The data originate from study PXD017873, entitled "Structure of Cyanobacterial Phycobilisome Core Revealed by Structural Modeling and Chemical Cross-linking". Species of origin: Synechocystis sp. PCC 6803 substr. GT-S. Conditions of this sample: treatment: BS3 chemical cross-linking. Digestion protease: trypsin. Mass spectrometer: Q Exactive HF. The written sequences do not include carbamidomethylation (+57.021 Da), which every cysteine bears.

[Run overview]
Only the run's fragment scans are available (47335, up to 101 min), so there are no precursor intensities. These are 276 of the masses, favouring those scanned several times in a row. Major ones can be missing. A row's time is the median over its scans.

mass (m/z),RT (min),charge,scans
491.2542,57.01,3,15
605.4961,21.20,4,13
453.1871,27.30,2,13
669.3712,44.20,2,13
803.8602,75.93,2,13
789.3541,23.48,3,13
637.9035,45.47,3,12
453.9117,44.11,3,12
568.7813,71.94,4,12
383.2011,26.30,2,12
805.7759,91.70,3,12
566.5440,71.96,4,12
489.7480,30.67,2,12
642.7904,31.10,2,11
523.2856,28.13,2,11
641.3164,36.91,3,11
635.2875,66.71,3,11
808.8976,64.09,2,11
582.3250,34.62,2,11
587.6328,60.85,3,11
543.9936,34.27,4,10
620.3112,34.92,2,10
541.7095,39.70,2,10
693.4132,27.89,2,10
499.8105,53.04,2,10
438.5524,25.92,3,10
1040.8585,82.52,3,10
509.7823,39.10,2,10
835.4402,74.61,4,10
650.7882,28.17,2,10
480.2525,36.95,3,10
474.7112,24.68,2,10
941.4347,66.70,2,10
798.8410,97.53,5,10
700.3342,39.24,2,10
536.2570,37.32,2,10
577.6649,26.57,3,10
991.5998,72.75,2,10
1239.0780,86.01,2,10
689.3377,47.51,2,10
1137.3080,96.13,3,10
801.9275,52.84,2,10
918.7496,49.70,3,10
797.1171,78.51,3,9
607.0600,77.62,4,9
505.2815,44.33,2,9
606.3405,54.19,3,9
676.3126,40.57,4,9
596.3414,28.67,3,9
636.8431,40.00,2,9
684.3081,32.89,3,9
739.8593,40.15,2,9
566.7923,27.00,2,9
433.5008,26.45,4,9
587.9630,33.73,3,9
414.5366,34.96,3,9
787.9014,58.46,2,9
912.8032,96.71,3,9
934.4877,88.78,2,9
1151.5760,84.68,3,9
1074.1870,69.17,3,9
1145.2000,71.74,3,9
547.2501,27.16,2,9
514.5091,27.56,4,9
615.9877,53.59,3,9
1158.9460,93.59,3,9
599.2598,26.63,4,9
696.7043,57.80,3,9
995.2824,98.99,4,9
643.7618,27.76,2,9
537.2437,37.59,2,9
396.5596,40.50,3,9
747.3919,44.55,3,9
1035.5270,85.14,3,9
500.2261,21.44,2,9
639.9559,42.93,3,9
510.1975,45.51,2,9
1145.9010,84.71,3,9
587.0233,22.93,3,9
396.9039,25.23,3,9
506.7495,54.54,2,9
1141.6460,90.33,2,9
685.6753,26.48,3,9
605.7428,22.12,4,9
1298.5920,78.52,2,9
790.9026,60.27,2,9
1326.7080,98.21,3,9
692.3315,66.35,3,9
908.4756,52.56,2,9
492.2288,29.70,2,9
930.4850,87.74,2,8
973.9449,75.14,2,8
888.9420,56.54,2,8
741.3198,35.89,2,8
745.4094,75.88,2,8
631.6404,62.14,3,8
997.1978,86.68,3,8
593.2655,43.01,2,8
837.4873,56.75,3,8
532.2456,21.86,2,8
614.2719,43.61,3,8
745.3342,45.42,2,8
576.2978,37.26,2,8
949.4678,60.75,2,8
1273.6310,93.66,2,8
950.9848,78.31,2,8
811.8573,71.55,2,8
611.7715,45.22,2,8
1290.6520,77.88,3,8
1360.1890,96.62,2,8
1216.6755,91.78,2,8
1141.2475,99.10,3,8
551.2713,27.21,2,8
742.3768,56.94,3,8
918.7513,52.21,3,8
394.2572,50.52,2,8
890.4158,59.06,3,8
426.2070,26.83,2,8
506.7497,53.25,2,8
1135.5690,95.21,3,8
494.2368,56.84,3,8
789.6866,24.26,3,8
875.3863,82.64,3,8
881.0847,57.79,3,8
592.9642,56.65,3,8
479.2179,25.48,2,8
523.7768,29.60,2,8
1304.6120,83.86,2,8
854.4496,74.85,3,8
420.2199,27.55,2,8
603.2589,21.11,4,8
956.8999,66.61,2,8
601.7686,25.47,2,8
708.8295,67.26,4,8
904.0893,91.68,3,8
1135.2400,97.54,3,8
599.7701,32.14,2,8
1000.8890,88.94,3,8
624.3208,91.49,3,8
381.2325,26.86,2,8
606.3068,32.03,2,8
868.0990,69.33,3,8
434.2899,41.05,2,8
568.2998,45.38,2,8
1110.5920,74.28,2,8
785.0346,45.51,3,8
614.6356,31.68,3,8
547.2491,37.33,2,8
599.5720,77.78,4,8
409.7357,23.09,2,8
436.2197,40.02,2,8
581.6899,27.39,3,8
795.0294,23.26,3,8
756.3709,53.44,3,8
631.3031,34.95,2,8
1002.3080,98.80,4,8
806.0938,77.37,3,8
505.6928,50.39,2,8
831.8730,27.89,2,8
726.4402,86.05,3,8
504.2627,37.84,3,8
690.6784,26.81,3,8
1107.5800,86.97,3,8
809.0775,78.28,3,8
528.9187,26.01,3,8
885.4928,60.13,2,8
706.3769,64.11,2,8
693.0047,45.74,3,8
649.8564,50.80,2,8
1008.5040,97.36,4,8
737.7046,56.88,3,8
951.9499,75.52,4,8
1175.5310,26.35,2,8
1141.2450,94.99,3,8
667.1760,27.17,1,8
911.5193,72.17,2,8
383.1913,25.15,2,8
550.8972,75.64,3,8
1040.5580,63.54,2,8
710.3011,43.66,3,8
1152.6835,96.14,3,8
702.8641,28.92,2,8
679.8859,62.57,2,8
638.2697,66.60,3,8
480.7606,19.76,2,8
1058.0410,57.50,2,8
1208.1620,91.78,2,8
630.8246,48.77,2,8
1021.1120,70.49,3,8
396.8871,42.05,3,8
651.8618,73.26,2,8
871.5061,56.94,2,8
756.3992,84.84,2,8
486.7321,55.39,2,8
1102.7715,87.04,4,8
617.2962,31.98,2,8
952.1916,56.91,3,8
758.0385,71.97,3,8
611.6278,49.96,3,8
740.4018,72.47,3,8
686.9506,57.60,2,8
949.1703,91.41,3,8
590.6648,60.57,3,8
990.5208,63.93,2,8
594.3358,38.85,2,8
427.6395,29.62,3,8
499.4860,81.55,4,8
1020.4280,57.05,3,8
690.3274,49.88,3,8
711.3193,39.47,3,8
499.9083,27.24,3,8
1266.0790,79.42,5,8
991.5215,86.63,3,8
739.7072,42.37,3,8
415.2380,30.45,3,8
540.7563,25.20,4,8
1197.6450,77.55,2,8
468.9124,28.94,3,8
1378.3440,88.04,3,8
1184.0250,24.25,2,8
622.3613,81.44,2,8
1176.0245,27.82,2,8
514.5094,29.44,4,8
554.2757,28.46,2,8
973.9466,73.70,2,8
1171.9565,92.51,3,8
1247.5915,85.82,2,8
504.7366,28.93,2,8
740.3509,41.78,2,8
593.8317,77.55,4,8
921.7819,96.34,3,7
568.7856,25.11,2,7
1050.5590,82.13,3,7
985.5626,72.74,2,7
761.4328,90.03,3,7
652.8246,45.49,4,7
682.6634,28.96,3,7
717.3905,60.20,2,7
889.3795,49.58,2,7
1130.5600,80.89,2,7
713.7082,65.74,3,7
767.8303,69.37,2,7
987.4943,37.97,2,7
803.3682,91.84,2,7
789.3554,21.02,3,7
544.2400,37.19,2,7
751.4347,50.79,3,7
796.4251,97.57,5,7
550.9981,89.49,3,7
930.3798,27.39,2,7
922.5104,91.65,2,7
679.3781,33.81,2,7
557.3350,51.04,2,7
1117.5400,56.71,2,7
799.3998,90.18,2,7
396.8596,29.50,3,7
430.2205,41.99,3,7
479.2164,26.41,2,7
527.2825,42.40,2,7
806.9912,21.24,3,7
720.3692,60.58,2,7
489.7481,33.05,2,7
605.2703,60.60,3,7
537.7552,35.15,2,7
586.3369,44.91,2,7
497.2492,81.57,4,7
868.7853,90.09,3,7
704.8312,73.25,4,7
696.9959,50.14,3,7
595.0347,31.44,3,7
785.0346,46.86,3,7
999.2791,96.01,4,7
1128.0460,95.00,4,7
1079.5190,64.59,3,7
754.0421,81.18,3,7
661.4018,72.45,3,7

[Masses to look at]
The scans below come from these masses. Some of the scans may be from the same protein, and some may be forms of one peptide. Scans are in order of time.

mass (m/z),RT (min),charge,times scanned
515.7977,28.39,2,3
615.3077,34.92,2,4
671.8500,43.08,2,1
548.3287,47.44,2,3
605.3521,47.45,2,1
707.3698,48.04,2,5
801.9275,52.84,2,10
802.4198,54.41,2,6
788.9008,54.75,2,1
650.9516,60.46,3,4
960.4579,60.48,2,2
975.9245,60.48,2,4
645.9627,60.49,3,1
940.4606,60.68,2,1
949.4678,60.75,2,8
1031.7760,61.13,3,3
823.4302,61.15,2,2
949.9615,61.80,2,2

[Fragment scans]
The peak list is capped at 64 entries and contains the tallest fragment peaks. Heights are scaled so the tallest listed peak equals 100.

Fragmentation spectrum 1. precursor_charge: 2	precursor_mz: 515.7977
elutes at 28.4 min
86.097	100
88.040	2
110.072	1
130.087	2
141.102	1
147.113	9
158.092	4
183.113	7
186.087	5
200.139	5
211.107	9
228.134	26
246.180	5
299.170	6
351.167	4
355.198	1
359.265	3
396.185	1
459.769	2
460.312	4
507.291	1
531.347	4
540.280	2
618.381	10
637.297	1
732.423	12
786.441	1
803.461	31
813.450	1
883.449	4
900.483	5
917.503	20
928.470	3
Interpreted peaks: 147.11 is y1 +K | 246.18 is y2 +V | 359.27 is y3 +I | 460.31 is y4 +T | 531.35 is y5 +A | 618.38 is y6 +S | 732.42 is y7 +N | 803.46 is y8 +A | 917.50 is y9 +N | 228.13 is b2 +IN | 299.17 is b3 +A | 130.09 is y1-17 | 786.44 is y8-17 | 900.48 is y9-17 | 211.11 is b2-17 | 396.19 is b4-17 | 200.14 is a2 | 158.09 is int. NA-28 | 186.09 is int. NA | 86.10 is imm. L/I
Match: INANSATIVK - very strong
Source protein: Allophycocyanin subunit beta-18 (apcF, P74551)

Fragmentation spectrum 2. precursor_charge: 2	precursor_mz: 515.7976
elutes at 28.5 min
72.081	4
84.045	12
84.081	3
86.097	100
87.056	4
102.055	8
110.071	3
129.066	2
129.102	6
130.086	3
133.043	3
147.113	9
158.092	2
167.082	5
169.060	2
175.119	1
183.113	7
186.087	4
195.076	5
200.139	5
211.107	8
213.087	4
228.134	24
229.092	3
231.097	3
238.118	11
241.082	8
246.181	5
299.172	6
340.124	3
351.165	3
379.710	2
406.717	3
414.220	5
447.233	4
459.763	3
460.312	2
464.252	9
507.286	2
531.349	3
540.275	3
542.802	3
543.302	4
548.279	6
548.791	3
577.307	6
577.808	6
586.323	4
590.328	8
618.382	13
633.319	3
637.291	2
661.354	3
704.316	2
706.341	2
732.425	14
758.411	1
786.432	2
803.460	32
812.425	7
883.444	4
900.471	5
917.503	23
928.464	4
The same precursor as scan 1 and at about the same time. Shared peaks include that scan's y1, y2, y4, y5, y6, y7, y8 and y9.
Interpreted peaks: 147.11 is y1 +K | 246.18 is y2 +V | 460.31 is y4 +TI | 531.35 is y5 +A | 618.38 is y6 +S | 732.43 is y7 +N | 803.46 is y8 +A | 917.50 is y9 +N | 228.13 is b2 +IN | 299.17 is b3 +A | 129.10 is y1-18 | 130.09 is y1-17 | 786.43 is y8-17 | 900.47 is y9-17 | 211.11 is b2-17 | 200.14 is a2 | 507.29 is precursor-17^2 | 158.09 is int. NA-28 | 186.09 is int. NA | 72.08 is imm. V | 84.08 is imm. K-17 | 86.10 is imm. L/I | 87.06 is imm. N
Match: INANSATIVK - very strong
Source protein: Allophycocyanin subunit beta-18 (apcF, P74551)

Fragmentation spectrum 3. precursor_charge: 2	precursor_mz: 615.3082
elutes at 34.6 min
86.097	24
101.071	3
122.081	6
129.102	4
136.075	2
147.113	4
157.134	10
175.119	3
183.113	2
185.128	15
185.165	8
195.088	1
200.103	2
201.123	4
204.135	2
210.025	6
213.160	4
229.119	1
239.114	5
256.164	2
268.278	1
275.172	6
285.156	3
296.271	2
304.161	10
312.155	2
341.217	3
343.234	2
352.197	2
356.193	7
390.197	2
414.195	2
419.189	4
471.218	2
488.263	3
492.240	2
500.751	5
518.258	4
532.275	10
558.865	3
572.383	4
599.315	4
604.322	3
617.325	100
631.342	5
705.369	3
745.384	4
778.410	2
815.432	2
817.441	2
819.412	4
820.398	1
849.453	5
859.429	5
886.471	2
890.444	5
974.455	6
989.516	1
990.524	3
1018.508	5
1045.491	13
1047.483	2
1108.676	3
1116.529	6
Interpreted peaks: 175.12 is y1 +R | 304.16 is y2 +E | 419.19 is y3 +D | 532.28 is y4 +L | 631.34 is y5 +V | 745.38 is y6 +N | 859.43 is y7 +N | 974.46 is y8 +D | 1045.49 is y9 +A | 1116.53 is y10 +A | 185.13 is b2 +IA | 256.16 is b3 +A | 157.13 is a2 | 86.10 is imm. L/I
Match: IAADNNVLDER - very strong
Source protein: Allophycocyanin subunit beta-18 (apcF, P74551)

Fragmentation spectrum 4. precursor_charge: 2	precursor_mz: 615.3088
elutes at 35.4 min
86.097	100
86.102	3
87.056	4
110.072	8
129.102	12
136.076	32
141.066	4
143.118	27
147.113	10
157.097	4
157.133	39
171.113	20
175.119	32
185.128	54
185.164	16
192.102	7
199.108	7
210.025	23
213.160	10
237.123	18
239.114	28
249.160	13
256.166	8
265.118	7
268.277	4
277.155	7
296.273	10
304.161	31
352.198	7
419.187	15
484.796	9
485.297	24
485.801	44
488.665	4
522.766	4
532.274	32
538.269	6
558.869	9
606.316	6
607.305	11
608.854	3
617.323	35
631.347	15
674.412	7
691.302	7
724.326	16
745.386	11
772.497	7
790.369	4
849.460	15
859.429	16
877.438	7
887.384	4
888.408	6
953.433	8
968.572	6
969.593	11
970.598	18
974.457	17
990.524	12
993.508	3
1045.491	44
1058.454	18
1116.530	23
The same precursor as scan 3. Shared peaks include scan 3's y3, y4, y5, y6, y7, y8, y9 and y10.
Interpreted peaks: 175.12 is y1 +R | 304.16 is y2 +E | 419.19 is y3 +D | 532.27 is y4 +L | 631.35 is y5 +V | 745.39 is y6 +N | 859.43 is y7 +N | 974.46 is y8 +D | 1045.49 is y9 +A | 1116.53 is y10 +A | 185.13 is b2 +IA | 256.17 is b3 +A | 157.13 is a2 | 185.16 is int. VL-28 | 213.16 is int. VL | 86.10 is imm. L/I | 87.06 is imm. N
Match: IAADNNVLDER - very strong
Source protein: Allophycocyanin subunit beta-18 (apcF, P74551)

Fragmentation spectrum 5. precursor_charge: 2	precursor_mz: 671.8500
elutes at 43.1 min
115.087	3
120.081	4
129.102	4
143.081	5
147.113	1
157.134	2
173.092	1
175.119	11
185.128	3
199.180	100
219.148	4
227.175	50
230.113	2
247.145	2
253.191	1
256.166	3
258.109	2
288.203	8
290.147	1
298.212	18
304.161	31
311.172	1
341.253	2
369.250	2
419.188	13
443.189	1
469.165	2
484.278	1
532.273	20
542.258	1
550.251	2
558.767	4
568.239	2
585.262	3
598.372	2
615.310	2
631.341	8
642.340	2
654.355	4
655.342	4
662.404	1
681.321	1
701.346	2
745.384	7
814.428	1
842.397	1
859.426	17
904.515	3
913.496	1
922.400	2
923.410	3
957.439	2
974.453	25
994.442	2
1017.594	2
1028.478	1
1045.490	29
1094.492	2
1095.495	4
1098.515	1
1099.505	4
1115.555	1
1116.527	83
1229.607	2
Relative to scan 4, this peptide measures about 113.08 Da heavier. Shared peaks include scan 4's y3, y4, y5, y6, y7, y8, y9 and y10. Shifted by that mass: that scan's b2 to 298.21 (b3 here), b3 to 369.25 (b4 here).
Interpreted peaks: 175.12 is y1 +R | 304.16 is y2 +E | 419.19 is y3 +D | 532.27 is y4 +L | 631.34 is y5 +V | 745.38 is y6 +N | 859.43 is y7 +N | 974.45 is y8 +D | 1045.49 is y9 +A | 1116.53 is y10 +A | 558.77 is y10^2 | 1229.61 is y11 +I | 615.31 is y11^2 | 227.18 is b2 +LI | 298.21 is b3 +A | 369.25 is b4 +A | 484.28 is b5 +D | 842.40 is y7-17 | 1098.52 is y10-18 | 1099.51 is y10-17 | 550.25 is y10-17^2 | 199.18 is a2 | 341.25 is a4 | 115.09 is int. AA-28 | 143.08 is int. AA | 157.13 is int. IA-28 | 185.13 is int. IA | 256.17 is int. IAA | 258.11 is int. AAD | 443.19 is int. DNNV
Match: LIAADNNVLDER - very strong
Source protein: Allophycocyanin subunit beta-18 (apcF, P74551)

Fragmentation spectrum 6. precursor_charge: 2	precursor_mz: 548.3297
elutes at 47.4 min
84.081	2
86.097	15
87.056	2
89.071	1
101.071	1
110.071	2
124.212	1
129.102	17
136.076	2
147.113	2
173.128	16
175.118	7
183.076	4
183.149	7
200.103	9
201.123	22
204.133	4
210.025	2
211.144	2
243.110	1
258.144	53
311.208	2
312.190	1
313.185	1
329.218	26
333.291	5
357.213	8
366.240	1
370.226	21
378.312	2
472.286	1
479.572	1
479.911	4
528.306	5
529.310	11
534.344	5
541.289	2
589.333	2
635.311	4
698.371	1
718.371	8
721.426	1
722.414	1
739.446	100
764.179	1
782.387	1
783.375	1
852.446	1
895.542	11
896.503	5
Interpreted peaks: 175.12 is y1 +R | 472.29 is y4 +PTV | 529.31 is y5 +G | 739.45 is y7 +PI | 370.23 is y7^2 | 895.54 is y9 +GV | 201.12 is b2 +SL | 258.14 is b3 +G | 357.21 is b4 +V | 721.43 is b8 | 313.19 is y6-17^2 | 722.41 is y7-17 | 173.13 is a2 | 329.22 is a4 | 183.15 is int. PI-28 | 211.14 is int. PI | 86.10 is imm. L/I
Match: SLGVPIGPTVR - very strong
Source protein: Allophycocyanin subunit beta-18 (apcF, P74551)

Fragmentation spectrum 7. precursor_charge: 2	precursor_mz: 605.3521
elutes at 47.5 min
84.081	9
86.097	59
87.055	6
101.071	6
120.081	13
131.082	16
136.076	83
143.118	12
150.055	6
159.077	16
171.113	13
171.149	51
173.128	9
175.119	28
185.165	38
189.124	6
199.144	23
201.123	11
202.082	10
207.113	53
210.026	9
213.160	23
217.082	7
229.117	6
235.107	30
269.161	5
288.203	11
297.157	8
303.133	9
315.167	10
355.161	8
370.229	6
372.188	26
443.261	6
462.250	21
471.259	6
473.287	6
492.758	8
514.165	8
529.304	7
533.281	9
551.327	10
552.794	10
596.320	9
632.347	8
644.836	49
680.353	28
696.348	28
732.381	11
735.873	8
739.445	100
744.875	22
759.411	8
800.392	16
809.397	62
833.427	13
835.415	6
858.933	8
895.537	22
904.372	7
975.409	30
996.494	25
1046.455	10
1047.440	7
Against scan 6, this peptide measures about 114.04 Da heavier. The peaks in common include scan 6's y1, y5, y7, y7^2 and y9. Shifted by that mass: scan 6's b2 to 315.17 (b3 here), b3 to 372.19 (b4 here), b4 to 471.26 (b5 here).
Interpreted peaks: 175.12 is y1 +R | 529.30 is y5 | 739.45 is y7 +PI | 370.23 is y7^2 | 895.54 is y9 +GV | 202.08 is b2 +NS | 315.17 is b3 +L | 372.19 is b4 +G | 471.26 is b5 +V | 297.16 is b3-18 | 355.16 is b4-17 | 87.06 is a1 | 443.26 is a5 | 86.10 is imm. L/I
Match: NSLGVPIGPTVR - very strong
Source protein: Allophycocyanin subunit beta-18 (apcF, P74551)

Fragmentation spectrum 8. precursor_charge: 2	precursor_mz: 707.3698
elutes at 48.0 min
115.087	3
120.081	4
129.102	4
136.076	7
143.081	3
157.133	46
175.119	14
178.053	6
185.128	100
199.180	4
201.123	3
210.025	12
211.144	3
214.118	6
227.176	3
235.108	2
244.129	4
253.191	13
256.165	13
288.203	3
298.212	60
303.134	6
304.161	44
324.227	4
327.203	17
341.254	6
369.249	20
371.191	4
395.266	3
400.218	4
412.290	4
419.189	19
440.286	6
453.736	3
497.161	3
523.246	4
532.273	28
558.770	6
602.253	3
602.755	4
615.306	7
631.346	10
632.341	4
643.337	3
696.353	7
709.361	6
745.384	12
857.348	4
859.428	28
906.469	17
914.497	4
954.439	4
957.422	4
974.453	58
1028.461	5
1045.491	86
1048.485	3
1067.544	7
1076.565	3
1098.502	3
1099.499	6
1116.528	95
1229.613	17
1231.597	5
Against scan 5, the neutral mass is about 71.04 Da heavier. Recurring here: scan 5's y6, y7, y8, y9, y10, y10^2, y11 and y11^2. Moved by the same mass: that scan's b2 to 298.21 (b3 here), b3 to 369.25 (b4 here), b4 to 440.29 (b5 here).
Interpreted peaks: 175.12 is y1 +R | 304.16 is y2 +E | 419.19 is y3 +D | 532.27 is y4 +L | 631.35 is y5 +V | 745.38 is y6 +N | 859.43 is y7 +N | 974.45 is y8 +D | 1045.49 is y9 +A | 523.25 is y9^2 | 1116.53 is y10 +A | 558.77 is y10^2 | 1229.61 is y11 +I | 615.31 is y11^2 | 185.13 is b2 +AL | 298.21 is b3 +I | 369.25 is b4 +A | 440.29 is b5 +A | 957.42 is y8-17 | 1028.46 is y9-17 | 1099.50 is y10-17 | 157.13 is a2 | 341.25 is a4 | 412.29 is a5 | 115.09 is int. AA-28 | 143.08 is int. AA | 199.18 is int. LI-28 | 214.12 is int. NV | 227.18 is int. LI | 256.17 is int. IAA | 327.20 is int. NVL | 371.19 is int. IAAD
Match: ALIAADNNVLDER - very strong
Source protein: Allophycocyanin subunit beta-18 (apcF, P74551)

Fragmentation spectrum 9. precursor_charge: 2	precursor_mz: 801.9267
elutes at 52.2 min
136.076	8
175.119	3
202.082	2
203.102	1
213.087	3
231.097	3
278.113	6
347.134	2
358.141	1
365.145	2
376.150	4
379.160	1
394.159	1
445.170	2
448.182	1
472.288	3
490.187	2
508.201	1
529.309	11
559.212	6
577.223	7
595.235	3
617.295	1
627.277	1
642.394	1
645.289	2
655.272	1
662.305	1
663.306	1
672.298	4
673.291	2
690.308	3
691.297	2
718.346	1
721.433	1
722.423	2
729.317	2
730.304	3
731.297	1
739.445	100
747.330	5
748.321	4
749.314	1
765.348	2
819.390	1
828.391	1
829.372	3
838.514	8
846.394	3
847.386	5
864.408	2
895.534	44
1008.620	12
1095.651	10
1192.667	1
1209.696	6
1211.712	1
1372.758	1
Compared with scan 7, this peptide measures about 393.15 Da heavier. Shared peaks include scan 7's y1, y5, y7 and y9. Shifted by that mass: that scan's b2 to 595.24 (b5 here), b4 to 765.35 (b7 here), b5 to 864.41 (b8 here).
Interpreted peaks: 175.12 is y1 +R | 472.29 is y4 +PTV | 529.31 is y5 +G | 642.39 is y6 +I | 739.45 is y7 +P | 838.51 is y8 +V | 895.53 is y9 +G | 1008.62 is y10 +L | 1095.65 is y11 +S | 1209.70 is y12 +N | 1372.76 is y13 +Y | 231.10 is b2 +ET | 394.16 is b3 +Y | 508.20 is b4 +N | 595.24 is b5 +S | 765.35 is b7 +LG | 864.41 is b8 +V | 721.43 is y7-18 | 722.42 is y7-17 | 1192.67 is y12-17 | 213.09 is b2-18 | 376.15 is b3-18 | 577.22 is b5-18 | 690.31 is b6-18 | 691.30 is b6-17 | 747.33 is b7-18 | 748.32 is b7-17 | 846.39 is b8-18 | 847.39 is b8-17 | 203.10 is a2 | 202.08 is int. NS | 278.11 is int. YN | 347.13 is int. YNS-18 | 365.15 is int. YNS | 379.16 is int. TYN | 136.08 is imm. Y
Match: ETYNSLGVPIGPTVR - very strong
Source protein: Allophycocyanin subunit beta-18 (apcF, P74551)

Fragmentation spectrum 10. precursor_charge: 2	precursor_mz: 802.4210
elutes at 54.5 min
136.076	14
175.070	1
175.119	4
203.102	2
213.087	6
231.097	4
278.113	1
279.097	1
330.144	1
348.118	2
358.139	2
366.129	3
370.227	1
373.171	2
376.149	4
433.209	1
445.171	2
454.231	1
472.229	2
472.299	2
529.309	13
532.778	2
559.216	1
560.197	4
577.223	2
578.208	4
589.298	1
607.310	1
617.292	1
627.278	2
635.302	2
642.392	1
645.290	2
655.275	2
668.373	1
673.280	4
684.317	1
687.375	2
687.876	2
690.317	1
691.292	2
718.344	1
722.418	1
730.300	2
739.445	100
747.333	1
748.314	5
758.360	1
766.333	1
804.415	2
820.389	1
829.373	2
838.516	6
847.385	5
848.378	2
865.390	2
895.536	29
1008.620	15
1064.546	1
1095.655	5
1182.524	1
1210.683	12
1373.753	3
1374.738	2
Against scan 9, the neutral mass is about 0.99 Da heavier. Recurring here: that scan's y1, y5, y6, y7, y8, y9, y10 and y11. Shifted by that mass: that scan's b7 to 766.33, b8 to 865.39, y12 to 1210.68, y13 to 1373.75.
Interpreted peaks: 175.12 is y1 +R | 529.31 is y5 | 642.39 is y6 +I | 739.45 is y7 +P | 370.23 is y7^2 | 838.52 is y8 +V | 895.54 is y9 +G | 1008.62 is y10 +L | 1095.66 is y11 +S | 1210.68 is y12 +N[Deamidated] | 1373.75 is y13 +Y | 687.38 is y13^2 | 231.10 is b2 +ET | 766.33 is b7 | 865.39 is b8 +V | 722.42 is y7-17 | 213.09 is b2-18 | 376.15 is b3-18 | 578.21 is b5-18 | 691.29 is b6-18 | 748.31 is b7-18 | 847.39 is b8-18 | 203.10 is a2 | 279.10 is int. YN[Deamidated] | 348.12 is int. YN[Deamidated]S-18 | 366.13 is int. YN[Deamidated]S | 373.17 is int. N[Deamidated]SLG | 136.08 is imm. Y | 687.88 is y13^2+i
Match: ETYN[Deamidated]SLGVPIGPTVR - very strong
Source protein: Allophycocyanin subunit beta-18 (apcF, P74551)

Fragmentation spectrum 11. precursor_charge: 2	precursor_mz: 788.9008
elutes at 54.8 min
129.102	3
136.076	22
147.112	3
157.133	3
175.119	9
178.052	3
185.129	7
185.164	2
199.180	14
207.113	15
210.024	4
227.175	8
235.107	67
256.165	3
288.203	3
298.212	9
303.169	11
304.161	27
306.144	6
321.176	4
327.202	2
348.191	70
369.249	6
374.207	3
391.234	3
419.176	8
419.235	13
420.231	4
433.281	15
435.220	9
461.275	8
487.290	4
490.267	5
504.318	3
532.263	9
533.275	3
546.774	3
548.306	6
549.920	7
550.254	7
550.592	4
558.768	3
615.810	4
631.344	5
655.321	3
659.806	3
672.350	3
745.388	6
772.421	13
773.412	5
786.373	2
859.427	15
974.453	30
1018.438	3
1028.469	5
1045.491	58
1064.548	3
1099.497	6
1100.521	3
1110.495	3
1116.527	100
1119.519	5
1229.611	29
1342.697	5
Relative to scan 8, this peptide measures about 163.06 Da heavier. The peaks in common include that scan's y5, y6, y7, y8, y9, y10, y10^2 and y11. Shifted by that mass: that scan's b2 to 348.19 (b3 here), b3 to 461.28 (b4 here).
Interpreted peaks: 175.12 is y1 +R | 304.16 is y2 +E | 631.34 is y5 +VLD | 745.39 is y6 +N | 859.43 is y7 +N | 974.45 is y8 +D | 1045.49 is y9 +A | 1116.53 is y10 +A | 558.77 is y10^2 | 1229.61 is y11 +I | 1342.70 is y12 +L | 235.11 is b2 +YA | 348.19 is b3 +L | 461.28 is b4 +I | 1028.47 is y9-17 | 1099.50 is y10-17 | 550.25 is y10-17^2 | 207.11 is a2 | 433.28 is a4 | 157.13 is int. AL-28 | 185.13 is int. AL | 199.18 is int. LI-28 | 227.18 is int. LI | 256.17 is int. IAA | 298.21 is int. ALI | 327.20 is int. NVL | 369.25 is int. ALIA | 136.08 is imm. Y
Match: YALIAADNNVLDER - very strong
Source protein: Allophycocyanin subunit beta-18 (apcF, P74551)

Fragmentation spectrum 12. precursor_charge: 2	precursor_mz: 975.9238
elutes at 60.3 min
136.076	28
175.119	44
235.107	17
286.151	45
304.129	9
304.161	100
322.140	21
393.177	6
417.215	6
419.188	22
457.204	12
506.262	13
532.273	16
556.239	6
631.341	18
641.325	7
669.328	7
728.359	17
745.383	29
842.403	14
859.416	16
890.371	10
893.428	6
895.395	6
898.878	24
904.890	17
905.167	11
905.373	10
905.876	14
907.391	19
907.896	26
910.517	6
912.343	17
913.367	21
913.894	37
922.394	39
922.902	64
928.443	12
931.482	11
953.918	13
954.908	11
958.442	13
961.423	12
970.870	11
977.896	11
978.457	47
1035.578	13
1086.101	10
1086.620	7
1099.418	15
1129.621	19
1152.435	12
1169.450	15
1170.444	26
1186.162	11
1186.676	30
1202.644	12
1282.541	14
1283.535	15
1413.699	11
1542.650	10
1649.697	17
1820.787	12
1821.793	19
Against scan 11, this peptide measures about 374.05 Da heavier. Recurring here: that scan's b2, y1, y2, y5, y6 and y7.
Interpreted peaks: 175.12 is y1 +R | 304.16 is y2 +E | 419.19 is y3 +D | 532.27 is y4 +L | 631.34 is y5 +V | 745.38 is y6 +N | 859.42 is y7 +N | 1169.45 is y10 +AAD[Cation:Fe] | 235.11 is b2 +YA | 322.14 is b3 +S | 556.24 is b5 +YA | 669.33 is b6 +L | 286.15 is y2-18 | 728.36 is y6-17 | 842.40 is y7-17 | 304.13 is b3-18 | 641.33 is a6 | 393.18 is int. ASYA | 136.08 is imm. Y
Match: YASYALIAADNNVLDER plus an iron(III) ion in place of three protons (+52.911 Da), site not determined - strong
Source protein: Allophycocyanin subunit beta-18 (apcF, P74551)

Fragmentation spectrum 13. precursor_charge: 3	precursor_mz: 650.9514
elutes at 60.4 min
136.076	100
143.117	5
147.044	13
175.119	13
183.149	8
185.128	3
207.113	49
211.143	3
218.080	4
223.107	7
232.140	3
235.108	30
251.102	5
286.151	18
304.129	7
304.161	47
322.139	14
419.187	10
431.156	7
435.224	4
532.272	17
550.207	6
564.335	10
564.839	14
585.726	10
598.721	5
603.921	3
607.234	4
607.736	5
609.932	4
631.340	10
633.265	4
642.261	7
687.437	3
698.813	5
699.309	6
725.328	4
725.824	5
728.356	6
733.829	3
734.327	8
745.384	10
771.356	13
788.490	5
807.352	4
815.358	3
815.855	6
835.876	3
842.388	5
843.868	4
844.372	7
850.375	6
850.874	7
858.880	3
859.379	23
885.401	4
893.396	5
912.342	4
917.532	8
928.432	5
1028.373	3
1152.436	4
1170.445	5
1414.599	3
Same neutral mass as scan 12, at another charge and at about the same time. The peaks in common include that scan's b2, b3, y1, y2, y3, y4, y5 and y6.
Interpreted peaks: 175.12 is y1 +R | 304.16 is y2 +E | 419.19 is y3 +D | 532.27 is y4 +L | 631.34 is y5 +V | 745.38 is y6 +N | 733.83 is y13^2 | 815.36 is y14^2 +Y | 858.88 is y15^2 +S | 235.11 is b2 +YA | 322.14 is b3 +S | 286.15 is y2-18 | 728.36 is y6-17 | 304.13 is b3-18 | 207.11 is a2 | 185.13 is int. AL | 223.11 is int. SY-28 | 251.10 is int. SY | 435.22 is int. SYAL | 136.08 is imm. Y | 815.86 is y14^2+i
Match: YASYALIAADNNVLDER and an iron(III) ion in place of three protons (+52.911 Da), position not fixed by the fragments - strong
Source protein: Allophycocyanin subunit beta-18 (apcF, P74551)

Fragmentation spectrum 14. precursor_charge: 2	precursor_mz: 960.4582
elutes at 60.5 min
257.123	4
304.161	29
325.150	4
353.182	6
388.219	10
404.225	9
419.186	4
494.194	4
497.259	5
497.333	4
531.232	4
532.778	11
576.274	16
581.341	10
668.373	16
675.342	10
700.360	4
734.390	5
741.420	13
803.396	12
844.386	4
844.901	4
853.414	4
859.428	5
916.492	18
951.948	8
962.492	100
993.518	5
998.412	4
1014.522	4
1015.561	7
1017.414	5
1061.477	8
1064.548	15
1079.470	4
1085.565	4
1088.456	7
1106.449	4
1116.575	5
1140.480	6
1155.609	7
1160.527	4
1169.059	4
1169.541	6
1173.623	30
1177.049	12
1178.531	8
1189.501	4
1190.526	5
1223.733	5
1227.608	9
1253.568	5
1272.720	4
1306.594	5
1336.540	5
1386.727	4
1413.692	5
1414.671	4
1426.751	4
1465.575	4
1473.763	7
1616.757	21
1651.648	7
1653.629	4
Interpreted peaks: none
Match: no reliable match

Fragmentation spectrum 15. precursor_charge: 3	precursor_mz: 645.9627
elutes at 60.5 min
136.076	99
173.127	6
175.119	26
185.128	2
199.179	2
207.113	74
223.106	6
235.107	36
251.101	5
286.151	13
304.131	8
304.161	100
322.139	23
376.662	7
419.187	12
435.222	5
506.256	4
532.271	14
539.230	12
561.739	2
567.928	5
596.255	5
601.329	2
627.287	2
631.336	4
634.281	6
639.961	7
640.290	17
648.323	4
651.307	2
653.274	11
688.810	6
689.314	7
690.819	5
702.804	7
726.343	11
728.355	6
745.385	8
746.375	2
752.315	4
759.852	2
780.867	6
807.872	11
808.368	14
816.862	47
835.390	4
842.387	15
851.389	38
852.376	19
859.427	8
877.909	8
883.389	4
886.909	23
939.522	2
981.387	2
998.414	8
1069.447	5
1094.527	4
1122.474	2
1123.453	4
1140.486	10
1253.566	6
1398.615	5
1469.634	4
Relative to scan 13, this peptide measures about 14.97 Da lighter. The peaks in common include scan 13's b2, b3, y1, y2, y3, y4, y5 and y6. Shifted by that mass, divided by the ion's charge: that scan's y13^2 to 726.34, y14^2 to 807.87, y15^2 to 851.39.
Interpreted peaks: 175.12 is y1 +R | 304.16 is y2 +E | 419.19 is y3 +D | 532.27 is y4 +L | 631.34 is y5 +V | 745.39 is y6 +N | 859.43 is y7 +N | 634.28 is y11^2 | 690.82 is y12^2 +L | 726.34 is y13^2 +A | 807.87 is y14^2 +Y | 851.39 is y15^2 +S | 567.93 is y15^3 | 886.91 is y16^2 +A | 235.11 is b2 +YA | 322.14 is b3 +S | 286.15 is y2-18 | 728.36 is y6-17 | 877.91 is y16-18^2 | 304.13 is b3-18 | 651.31 is b6-18 | 207.11 is a2 | 639.96 is precursor-18^3 | 640.29 is precursor-17^3 | 185.13 is int. AL | 223.11 is int. SY-28 | 251.10 is int. SY | 435.22 is int. SYAL | 136.08 is imm. Y | 808.37 is y14^2+i
Match: YASYALIAADNNVLDER and a calcium ion in place of two protons (+37.947 Da), position not fixed by the fragments - strong
Source protein: Allophycocyanin subunit beta-18 (apcF, P74551)

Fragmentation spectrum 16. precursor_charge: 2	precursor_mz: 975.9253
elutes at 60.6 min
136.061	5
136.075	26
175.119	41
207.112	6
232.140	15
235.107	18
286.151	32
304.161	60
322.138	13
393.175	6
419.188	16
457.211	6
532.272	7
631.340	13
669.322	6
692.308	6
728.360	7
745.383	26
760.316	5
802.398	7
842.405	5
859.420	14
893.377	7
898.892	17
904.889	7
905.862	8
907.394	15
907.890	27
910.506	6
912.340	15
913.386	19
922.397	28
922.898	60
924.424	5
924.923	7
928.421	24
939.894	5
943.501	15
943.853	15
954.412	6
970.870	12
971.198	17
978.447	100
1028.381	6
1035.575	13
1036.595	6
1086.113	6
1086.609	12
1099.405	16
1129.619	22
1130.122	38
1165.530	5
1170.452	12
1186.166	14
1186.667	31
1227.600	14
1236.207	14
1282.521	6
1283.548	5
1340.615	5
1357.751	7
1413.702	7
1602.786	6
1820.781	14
Same precursor as scan 12 and at about the same time. Shared peaks include that scan's b6, y1, y2, y3, y4, y5, y6 and y7.
Interpreted peaks: 175.12 is y1 +R | 304.16 is y2 +E | 419.19 is y3 +D | 532.27 is y4 +L | 631.34 is y5 +V | 745.38 is y6 +N | 859.42 is y7 +N | 1282.52 is y11 | 235.11 is b2 +YA | 322.14 is b3 +S | 669.32 is b6 +YAL | 286.15 is y2-18 | 728.36 is y6-17 | 842.41 is y7-17 | 207.11 is a2 | 393.18 is int. ASYA | 136.08 is imm. Y
Match: YASYALIAADNNVLDER plus an iron(III) ion in place of three protons (+52.911 Da), site not determined - strong
Source protein: Allophycocyanin subunit beta-18 (apcF, P74551)

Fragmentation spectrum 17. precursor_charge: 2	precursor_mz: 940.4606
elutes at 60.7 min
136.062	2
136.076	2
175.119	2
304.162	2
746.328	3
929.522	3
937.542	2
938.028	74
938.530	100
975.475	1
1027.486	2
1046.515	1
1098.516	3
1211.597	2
Interpreted peaks: 175.12 is y1 +R | 304.16 is y2 +E | 1027.49 is y9 | 1098.52 is y10 +A | 1211.60 is y11 +I | 136.08 is imm. Y
Match: YASYALIAAD[Dehydrated]NNVLDER - very weak; YASYALIAADNNVLD[Dehydrated]ER - very weak
The doubt is over which residue is modified.
Source protein: Allophycocyanin subunit beta-18 (apcF, P74551), if the peptide is right

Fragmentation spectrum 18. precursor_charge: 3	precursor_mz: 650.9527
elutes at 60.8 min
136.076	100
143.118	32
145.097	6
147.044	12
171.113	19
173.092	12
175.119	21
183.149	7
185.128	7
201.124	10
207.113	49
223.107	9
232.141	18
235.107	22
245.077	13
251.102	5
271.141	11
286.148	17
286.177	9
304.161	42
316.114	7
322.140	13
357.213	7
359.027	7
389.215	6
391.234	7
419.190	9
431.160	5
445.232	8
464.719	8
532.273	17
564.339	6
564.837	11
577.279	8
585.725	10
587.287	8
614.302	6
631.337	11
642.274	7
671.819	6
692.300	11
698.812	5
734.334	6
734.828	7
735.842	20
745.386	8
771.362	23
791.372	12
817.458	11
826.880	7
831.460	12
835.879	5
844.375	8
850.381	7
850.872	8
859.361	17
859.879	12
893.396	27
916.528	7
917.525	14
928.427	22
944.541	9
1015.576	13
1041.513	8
Same neutral mass as scan 16, at another charge and at about the same time. Recurring here: scan 16's b2, b3, y1, y2, y3, y4, y5 and y6.
Interpreted peaks: 175.12 is y1 +R | 304.16 is y2 +E | 419.19 is y3 +D | 532.27 is y4 +L | 631.34 is y5 +V | 745.39 is y6 +N | 235.11 is b2 +YA | 322.14 is b3 +S | 286.15 is y2-18 | 207.11 is a2 | 136.08 is imm. Y
Match: YASYALIAADNNVLDER, carrying an iron(III) ion in place of three protons (+52.911 Da) at an undetermined site - strong
Source protein: Allophycocyanin subunit beta-18 (apcF, P74551)

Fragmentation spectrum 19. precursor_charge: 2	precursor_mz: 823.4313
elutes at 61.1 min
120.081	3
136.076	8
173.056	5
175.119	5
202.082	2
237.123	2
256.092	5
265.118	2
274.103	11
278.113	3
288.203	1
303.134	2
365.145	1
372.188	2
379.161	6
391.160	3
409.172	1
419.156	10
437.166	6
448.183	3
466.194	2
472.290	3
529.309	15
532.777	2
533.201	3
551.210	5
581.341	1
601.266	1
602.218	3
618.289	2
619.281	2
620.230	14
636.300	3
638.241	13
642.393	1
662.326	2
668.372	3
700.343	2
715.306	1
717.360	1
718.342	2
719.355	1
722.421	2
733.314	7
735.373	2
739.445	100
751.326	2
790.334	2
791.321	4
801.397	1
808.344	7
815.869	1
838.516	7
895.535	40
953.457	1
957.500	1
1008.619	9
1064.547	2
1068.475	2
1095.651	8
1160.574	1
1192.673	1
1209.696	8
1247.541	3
Compared with scan 9, this peptide measures about 43.01 Da heavier. The peaks in common include that scan's y5, y6, y7, y8, y9, y10, y11 and y12. Moved by the same mass: scan 9's b2 to 274.10, b3 to 437.17, b4 to 551.21, b5 to 638.24, b7 to 808.34.
Interpreted peaks: 175.12 is y1 +R | 472.29 is y4 +PTV | 529.31 is y5 +G | 642.39 is y6 +I | 739.45 is y7 +P | 838.52 is y8 +V | 895.54 is y9 +G | 1008.62 is y10 +L | 1095.65 is y11 +S | 1209.70 is y12 +N | 173.06 is b1 +[Carbamyl]-E | 274.10 is b2 +T | 437.17 is b3 +Y | 551.21 is b4 +N | 638.24 is b5 +S | 751.33 is b6 +L | 808.34 is b7 +G | 722.42 is y7-17 | 1192.67 is y12-17 | 256.09 is b2-18 | 419.16 is b3-18 | 533.20 is b4-18 | 620.23 is b5-18 | 733.31 is b6-18 | 790.33 is b7-18 | 791.32 is b7-17 | 409.17 is a3 | 202.08 is int. NS | 237.12 is int. TY-28 | 265.12 is int. TY | 278.11 is int. YN | 365.15 is int. YNS | 372.19 is int. NSLG | 379.16 is int. TYN | 466.19 is int. TYNS | 136.08 is imm. Y
Match: [Carbamyl]-ETYNSLGVPIGPTVR - strong
Source protein: Allophycocyanin subunit beta-18 (apcF, P74551)

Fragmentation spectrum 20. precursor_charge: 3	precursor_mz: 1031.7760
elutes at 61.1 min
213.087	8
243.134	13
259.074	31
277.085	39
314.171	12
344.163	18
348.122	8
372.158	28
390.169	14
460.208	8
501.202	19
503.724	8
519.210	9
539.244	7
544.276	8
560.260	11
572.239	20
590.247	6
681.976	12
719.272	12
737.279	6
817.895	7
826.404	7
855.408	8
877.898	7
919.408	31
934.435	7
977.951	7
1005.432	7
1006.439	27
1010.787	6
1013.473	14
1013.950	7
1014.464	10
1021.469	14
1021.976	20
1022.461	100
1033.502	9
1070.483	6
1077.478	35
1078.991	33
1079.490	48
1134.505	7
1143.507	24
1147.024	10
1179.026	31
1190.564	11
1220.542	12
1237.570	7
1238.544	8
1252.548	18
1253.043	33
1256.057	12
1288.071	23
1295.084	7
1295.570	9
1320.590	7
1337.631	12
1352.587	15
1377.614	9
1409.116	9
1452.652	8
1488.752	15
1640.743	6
Interpreted peaks: 560.26 is y4 | 919.41 is y7 +PFD | 460.21 is y7^2 | 1006.44 is y8 +S | 503.72 is y8^2 | 1077.48 is y9 +A | 539.24 is y9^2 | 1190.56 is y10 +I | 1337.63 is y11 +F | 1452.65 is y12 +D | 1640.74 is y14 +ST | 877.90 is y15^2 +N | 934.44 is y16^2 +L | 977.95 is y17^2 +S | 1021.47 is y18^2 +S | 1078.99 is y19^2 +D | 1143.51 is y20^2 +E | 1179.03 is y21^2 +A | 737.28 is b6 | 855.41 is y7-64 | 1013.47 is y9-64 | 1320.59 is y11-17 | 1134.51 is y20-18^2 | 1147.02 is y21-64^2 | 719.27 is b6-18 | 314.17 is int. IEA | 1021.98 is y18^2+i | 1079.49 is y19^2+i
Match: EMIEAM[Dioxidation]AEDSSLNSTDFIASPFDHM[Oxidation]TR - moderate; EM[Dioxidation]IEAMAEDSSLNSTDFIASPFDHM[Oxidation]TR - very weak
The doubt is over which residue is modified.
Source protein: Allophycocyanin subunit beta-18 (apcF, P74551)

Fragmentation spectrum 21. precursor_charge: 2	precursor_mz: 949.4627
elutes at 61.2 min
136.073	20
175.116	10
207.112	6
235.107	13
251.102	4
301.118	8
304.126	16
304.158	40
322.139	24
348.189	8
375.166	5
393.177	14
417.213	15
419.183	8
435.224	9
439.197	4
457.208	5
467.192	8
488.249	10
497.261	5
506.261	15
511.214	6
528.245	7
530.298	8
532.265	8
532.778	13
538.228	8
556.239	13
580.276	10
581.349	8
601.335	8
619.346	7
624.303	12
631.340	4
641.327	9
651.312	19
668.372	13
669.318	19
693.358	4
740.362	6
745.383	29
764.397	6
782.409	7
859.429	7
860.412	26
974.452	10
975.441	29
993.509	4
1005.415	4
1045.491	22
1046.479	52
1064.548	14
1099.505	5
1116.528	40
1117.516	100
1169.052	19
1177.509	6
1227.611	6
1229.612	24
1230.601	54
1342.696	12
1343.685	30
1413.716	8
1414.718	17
Compared with scan 15, this peptide measures about 37.96 Da lighter. The peaks in common include scan 15's b2, b3, y1, y2, y5, y6 and y7.
Interpreted peaks: 175.12 is y1 +R | 304.16 is y2 +E | 631.34 is y5 +VLD | 745.38 is y6 +N | 859.43 is y7 +N | 974.45 is y8 +D | 1045.49 is y9 +A | 1116.53 is y10 +A | 1229.61 is y11 +I | 1342.70 is y12 +L | 235.11 is b2 +YA | 322.14 is b3 +S | 556.24 is b5 +YA | 669.32 is b6 +L | 782.41 is b7 +I | 1099.51 is y10-17 | 304.13 is b3-18 | 467.19 is b4-18 | 538.23 is b5-18 | 651.31 is b6-18 | 764.40 is b7-18 | 207.11 is a2 | 528.25 is a5 | 641.33 is a6 | 251.10 is int. SY | 348.19 is int. YAL | 393.18 is int. ASYA | 435.22 is int. SYAL | 136.07 is imm. Y
Match: YASYALIAADNNVLDER - strong
Source protein: Allophycocyanin subunit beta-18 (apcF, P74551)

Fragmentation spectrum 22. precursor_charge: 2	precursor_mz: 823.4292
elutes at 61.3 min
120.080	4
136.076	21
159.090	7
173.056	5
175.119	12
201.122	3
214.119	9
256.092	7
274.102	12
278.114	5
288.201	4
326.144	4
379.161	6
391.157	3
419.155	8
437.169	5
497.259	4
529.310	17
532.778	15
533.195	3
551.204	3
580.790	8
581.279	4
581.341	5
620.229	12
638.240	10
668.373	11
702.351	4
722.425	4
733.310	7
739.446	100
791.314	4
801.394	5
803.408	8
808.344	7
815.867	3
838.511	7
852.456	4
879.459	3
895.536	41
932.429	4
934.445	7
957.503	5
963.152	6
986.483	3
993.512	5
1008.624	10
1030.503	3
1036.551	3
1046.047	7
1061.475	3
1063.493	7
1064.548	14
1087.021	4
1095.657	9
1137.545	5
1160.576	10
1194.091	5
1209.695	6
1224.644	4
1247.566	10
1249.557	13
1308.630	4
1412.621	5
Same precursor as scan 19 and at about the same time. The peaks in common include that scan's y1, y5, y7, y8, y9, y10, y11 and y12.
Interpreted peaks: 175.12 is y1 +R | 529.31 is y5 | 739.45 is y7 +PI | 838.51 is y8 +V | 895.54 is y9 +G | 1008.62 is y10 +L | 1095.66 is y11 +S | 1209.70 is y12 +N | 173.06 is b1 +[Carbamyl]-E | 274.10 is b2 +T | 437.17 is b3 +Y | 551.20 is b4 +N | 638.24 is b5 +S | 808.34 is b7 +LG | 722.43 is y7-17 | 256.09 is b2-18 | 419.16 is b3-18 | 533.20 is b4-18 | 620.23 is b5-18 | 733.31 is b6-18 | 791.31 is b7-17 | 201.12 is int. SL | 278.11 is int. YN | 379.16 is int. TYN | 136.08 is imm. Y
Match: [Carbamyl]-ETYNSLGVPIGPTVR - strong
Source protein: Allophycocyanin subunit beta-18 (apcF, P74551)

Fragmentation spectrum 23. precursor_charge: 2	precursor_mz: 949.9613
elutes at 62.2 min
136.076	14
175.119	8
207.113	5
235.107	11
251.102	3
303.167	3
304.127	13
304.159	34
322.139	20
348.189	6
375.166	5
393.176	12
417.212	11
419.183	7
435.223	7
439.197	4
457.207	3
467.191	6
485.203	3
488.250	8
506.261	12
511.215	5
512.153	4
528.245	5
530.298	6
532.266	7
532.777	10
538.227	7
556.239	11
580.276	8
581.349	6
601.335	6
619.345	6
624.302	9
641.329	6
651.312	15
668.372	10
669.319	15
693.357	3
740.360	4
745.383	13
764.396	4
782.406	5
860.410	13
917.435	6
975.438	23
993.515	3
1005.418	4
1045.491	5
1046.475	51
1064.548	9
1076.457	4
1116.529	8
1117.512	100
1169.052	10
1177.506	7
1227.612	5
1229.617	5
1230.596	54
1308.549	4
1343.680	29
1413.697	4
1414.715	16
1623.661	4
Compared with scan 21, the neutral mass is about 1.00 Da heavier. The peaks in common include that scan's b2, b3, b5, b6, b7, y1, y2 and y6. Moved by the same mass: scan 21's y7 to 860.41, y8 to 975.44, y9 to 1046.48, y10 to 1117.51, y11 to 1230.60.
Interpreted peaks: 175.12 is y1 +R | 304.16 is y2 +E | 532.27 is y4 +LD | 745.38 is y6 +NV | 860.41 is y7 +N[Deamidated] | 975.44 is y8 +D | 1046.48 is y9 +A | 1117.51 is y10 +A | 1230.60 is y11 +I | 1343.68 is y12 +L | 1414.72 is y13 +A | 235.11 is b2 +YA | 322.14 is b3 +S | 485.20 is b4 +Y | 556.24 is b5 +A | 669.32 is b6 +L | 782.41 is b7 +I | 304.13 is b3-18 | 467.19 is b4-18 | 538.23 is b5-18 | 651.31 is b6-18 | 764.40 is b7-18 | 207.11 is a2 | 457.21 is a4 | 528.25 is a5 | 641.33 is a6 | 251.10 is int. SY | 348.19 is int. YAL | 393.18 is int. ASYA | 435.22 is int. SYAL | 136.08 is imm. Y
Match: YASYALIAADN[Deamidated]NVLDER - very strong
Source protein: Allophycocyanin subunit beta-18 (apcF, P74551)

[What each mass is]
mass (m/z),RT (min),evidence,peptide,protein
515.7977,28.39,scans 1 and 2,INANSATIVK,apcF
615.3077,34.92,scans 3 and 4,IAADNNVLDER,apcF
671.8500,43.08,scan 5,LIAADNNVLDER,apcF
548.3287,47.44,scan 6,SLGVPIGPTVR,apcF
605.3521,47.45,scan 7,NSLGVPIGPTVR,apcF
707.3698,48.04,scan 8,ALIAADNNVLDER,apcF
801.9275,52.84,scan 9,ETYNSLGVPIGPTVR,apcF
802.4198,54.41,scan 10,ETYN[Deamidated]SLGVPIGPTVR,apcF
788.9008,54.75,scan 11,YALIAADNNVLDER,apcF
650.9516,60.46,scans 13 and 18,YASYALIAADNNVLDER with an iron(III) ion in place of three protons (+52.911 Da); the site is not settled,apcF
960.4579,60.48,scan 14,unlabelled,-
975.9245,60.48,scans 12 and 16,"YASYALIAADNNVLDER and an iron(III) ion in place of three protons (+52.911 Da), position not fixed by the fragments",apcF
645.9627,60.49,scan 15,"YASYALIAADNNVLDER, carrying a calcium ion in place of two protons (+37.947 Da) at an undetermined site",apcF
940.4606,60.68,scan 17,YASYALIAAD[Dehydrated]NNVLDER (only a guess),"apcF, if the peptide is right"
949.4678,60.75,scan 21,YASYALIAADNNVLDER,apcF
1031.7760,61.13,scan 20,EMIEAM[Dioxidation]AEDSSLNSTDFIASPFDHM[Oxidation]TR (site uncertain),apcF
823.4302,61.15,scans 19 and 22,[Carbamyl]-ETYNSLGVPIGPTVR,apcF
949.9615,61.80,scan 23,YASYALIAADN[Deamidated]NVLDER,apcF

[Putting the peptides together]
- Scans 1, 2, 3, 4, 5, 6, 7, 8, 9, 10, 11, 12, 13, 15, 16, 18, 19, 20, 21, 22 and 23: 10 peptides of Allophycocyanin subunit beta-18 (apcF, P74551). These scans cover residues 44-53, 92-108, 115-129 and 136-162 of its 169 residues. Scan 17 may belong here too.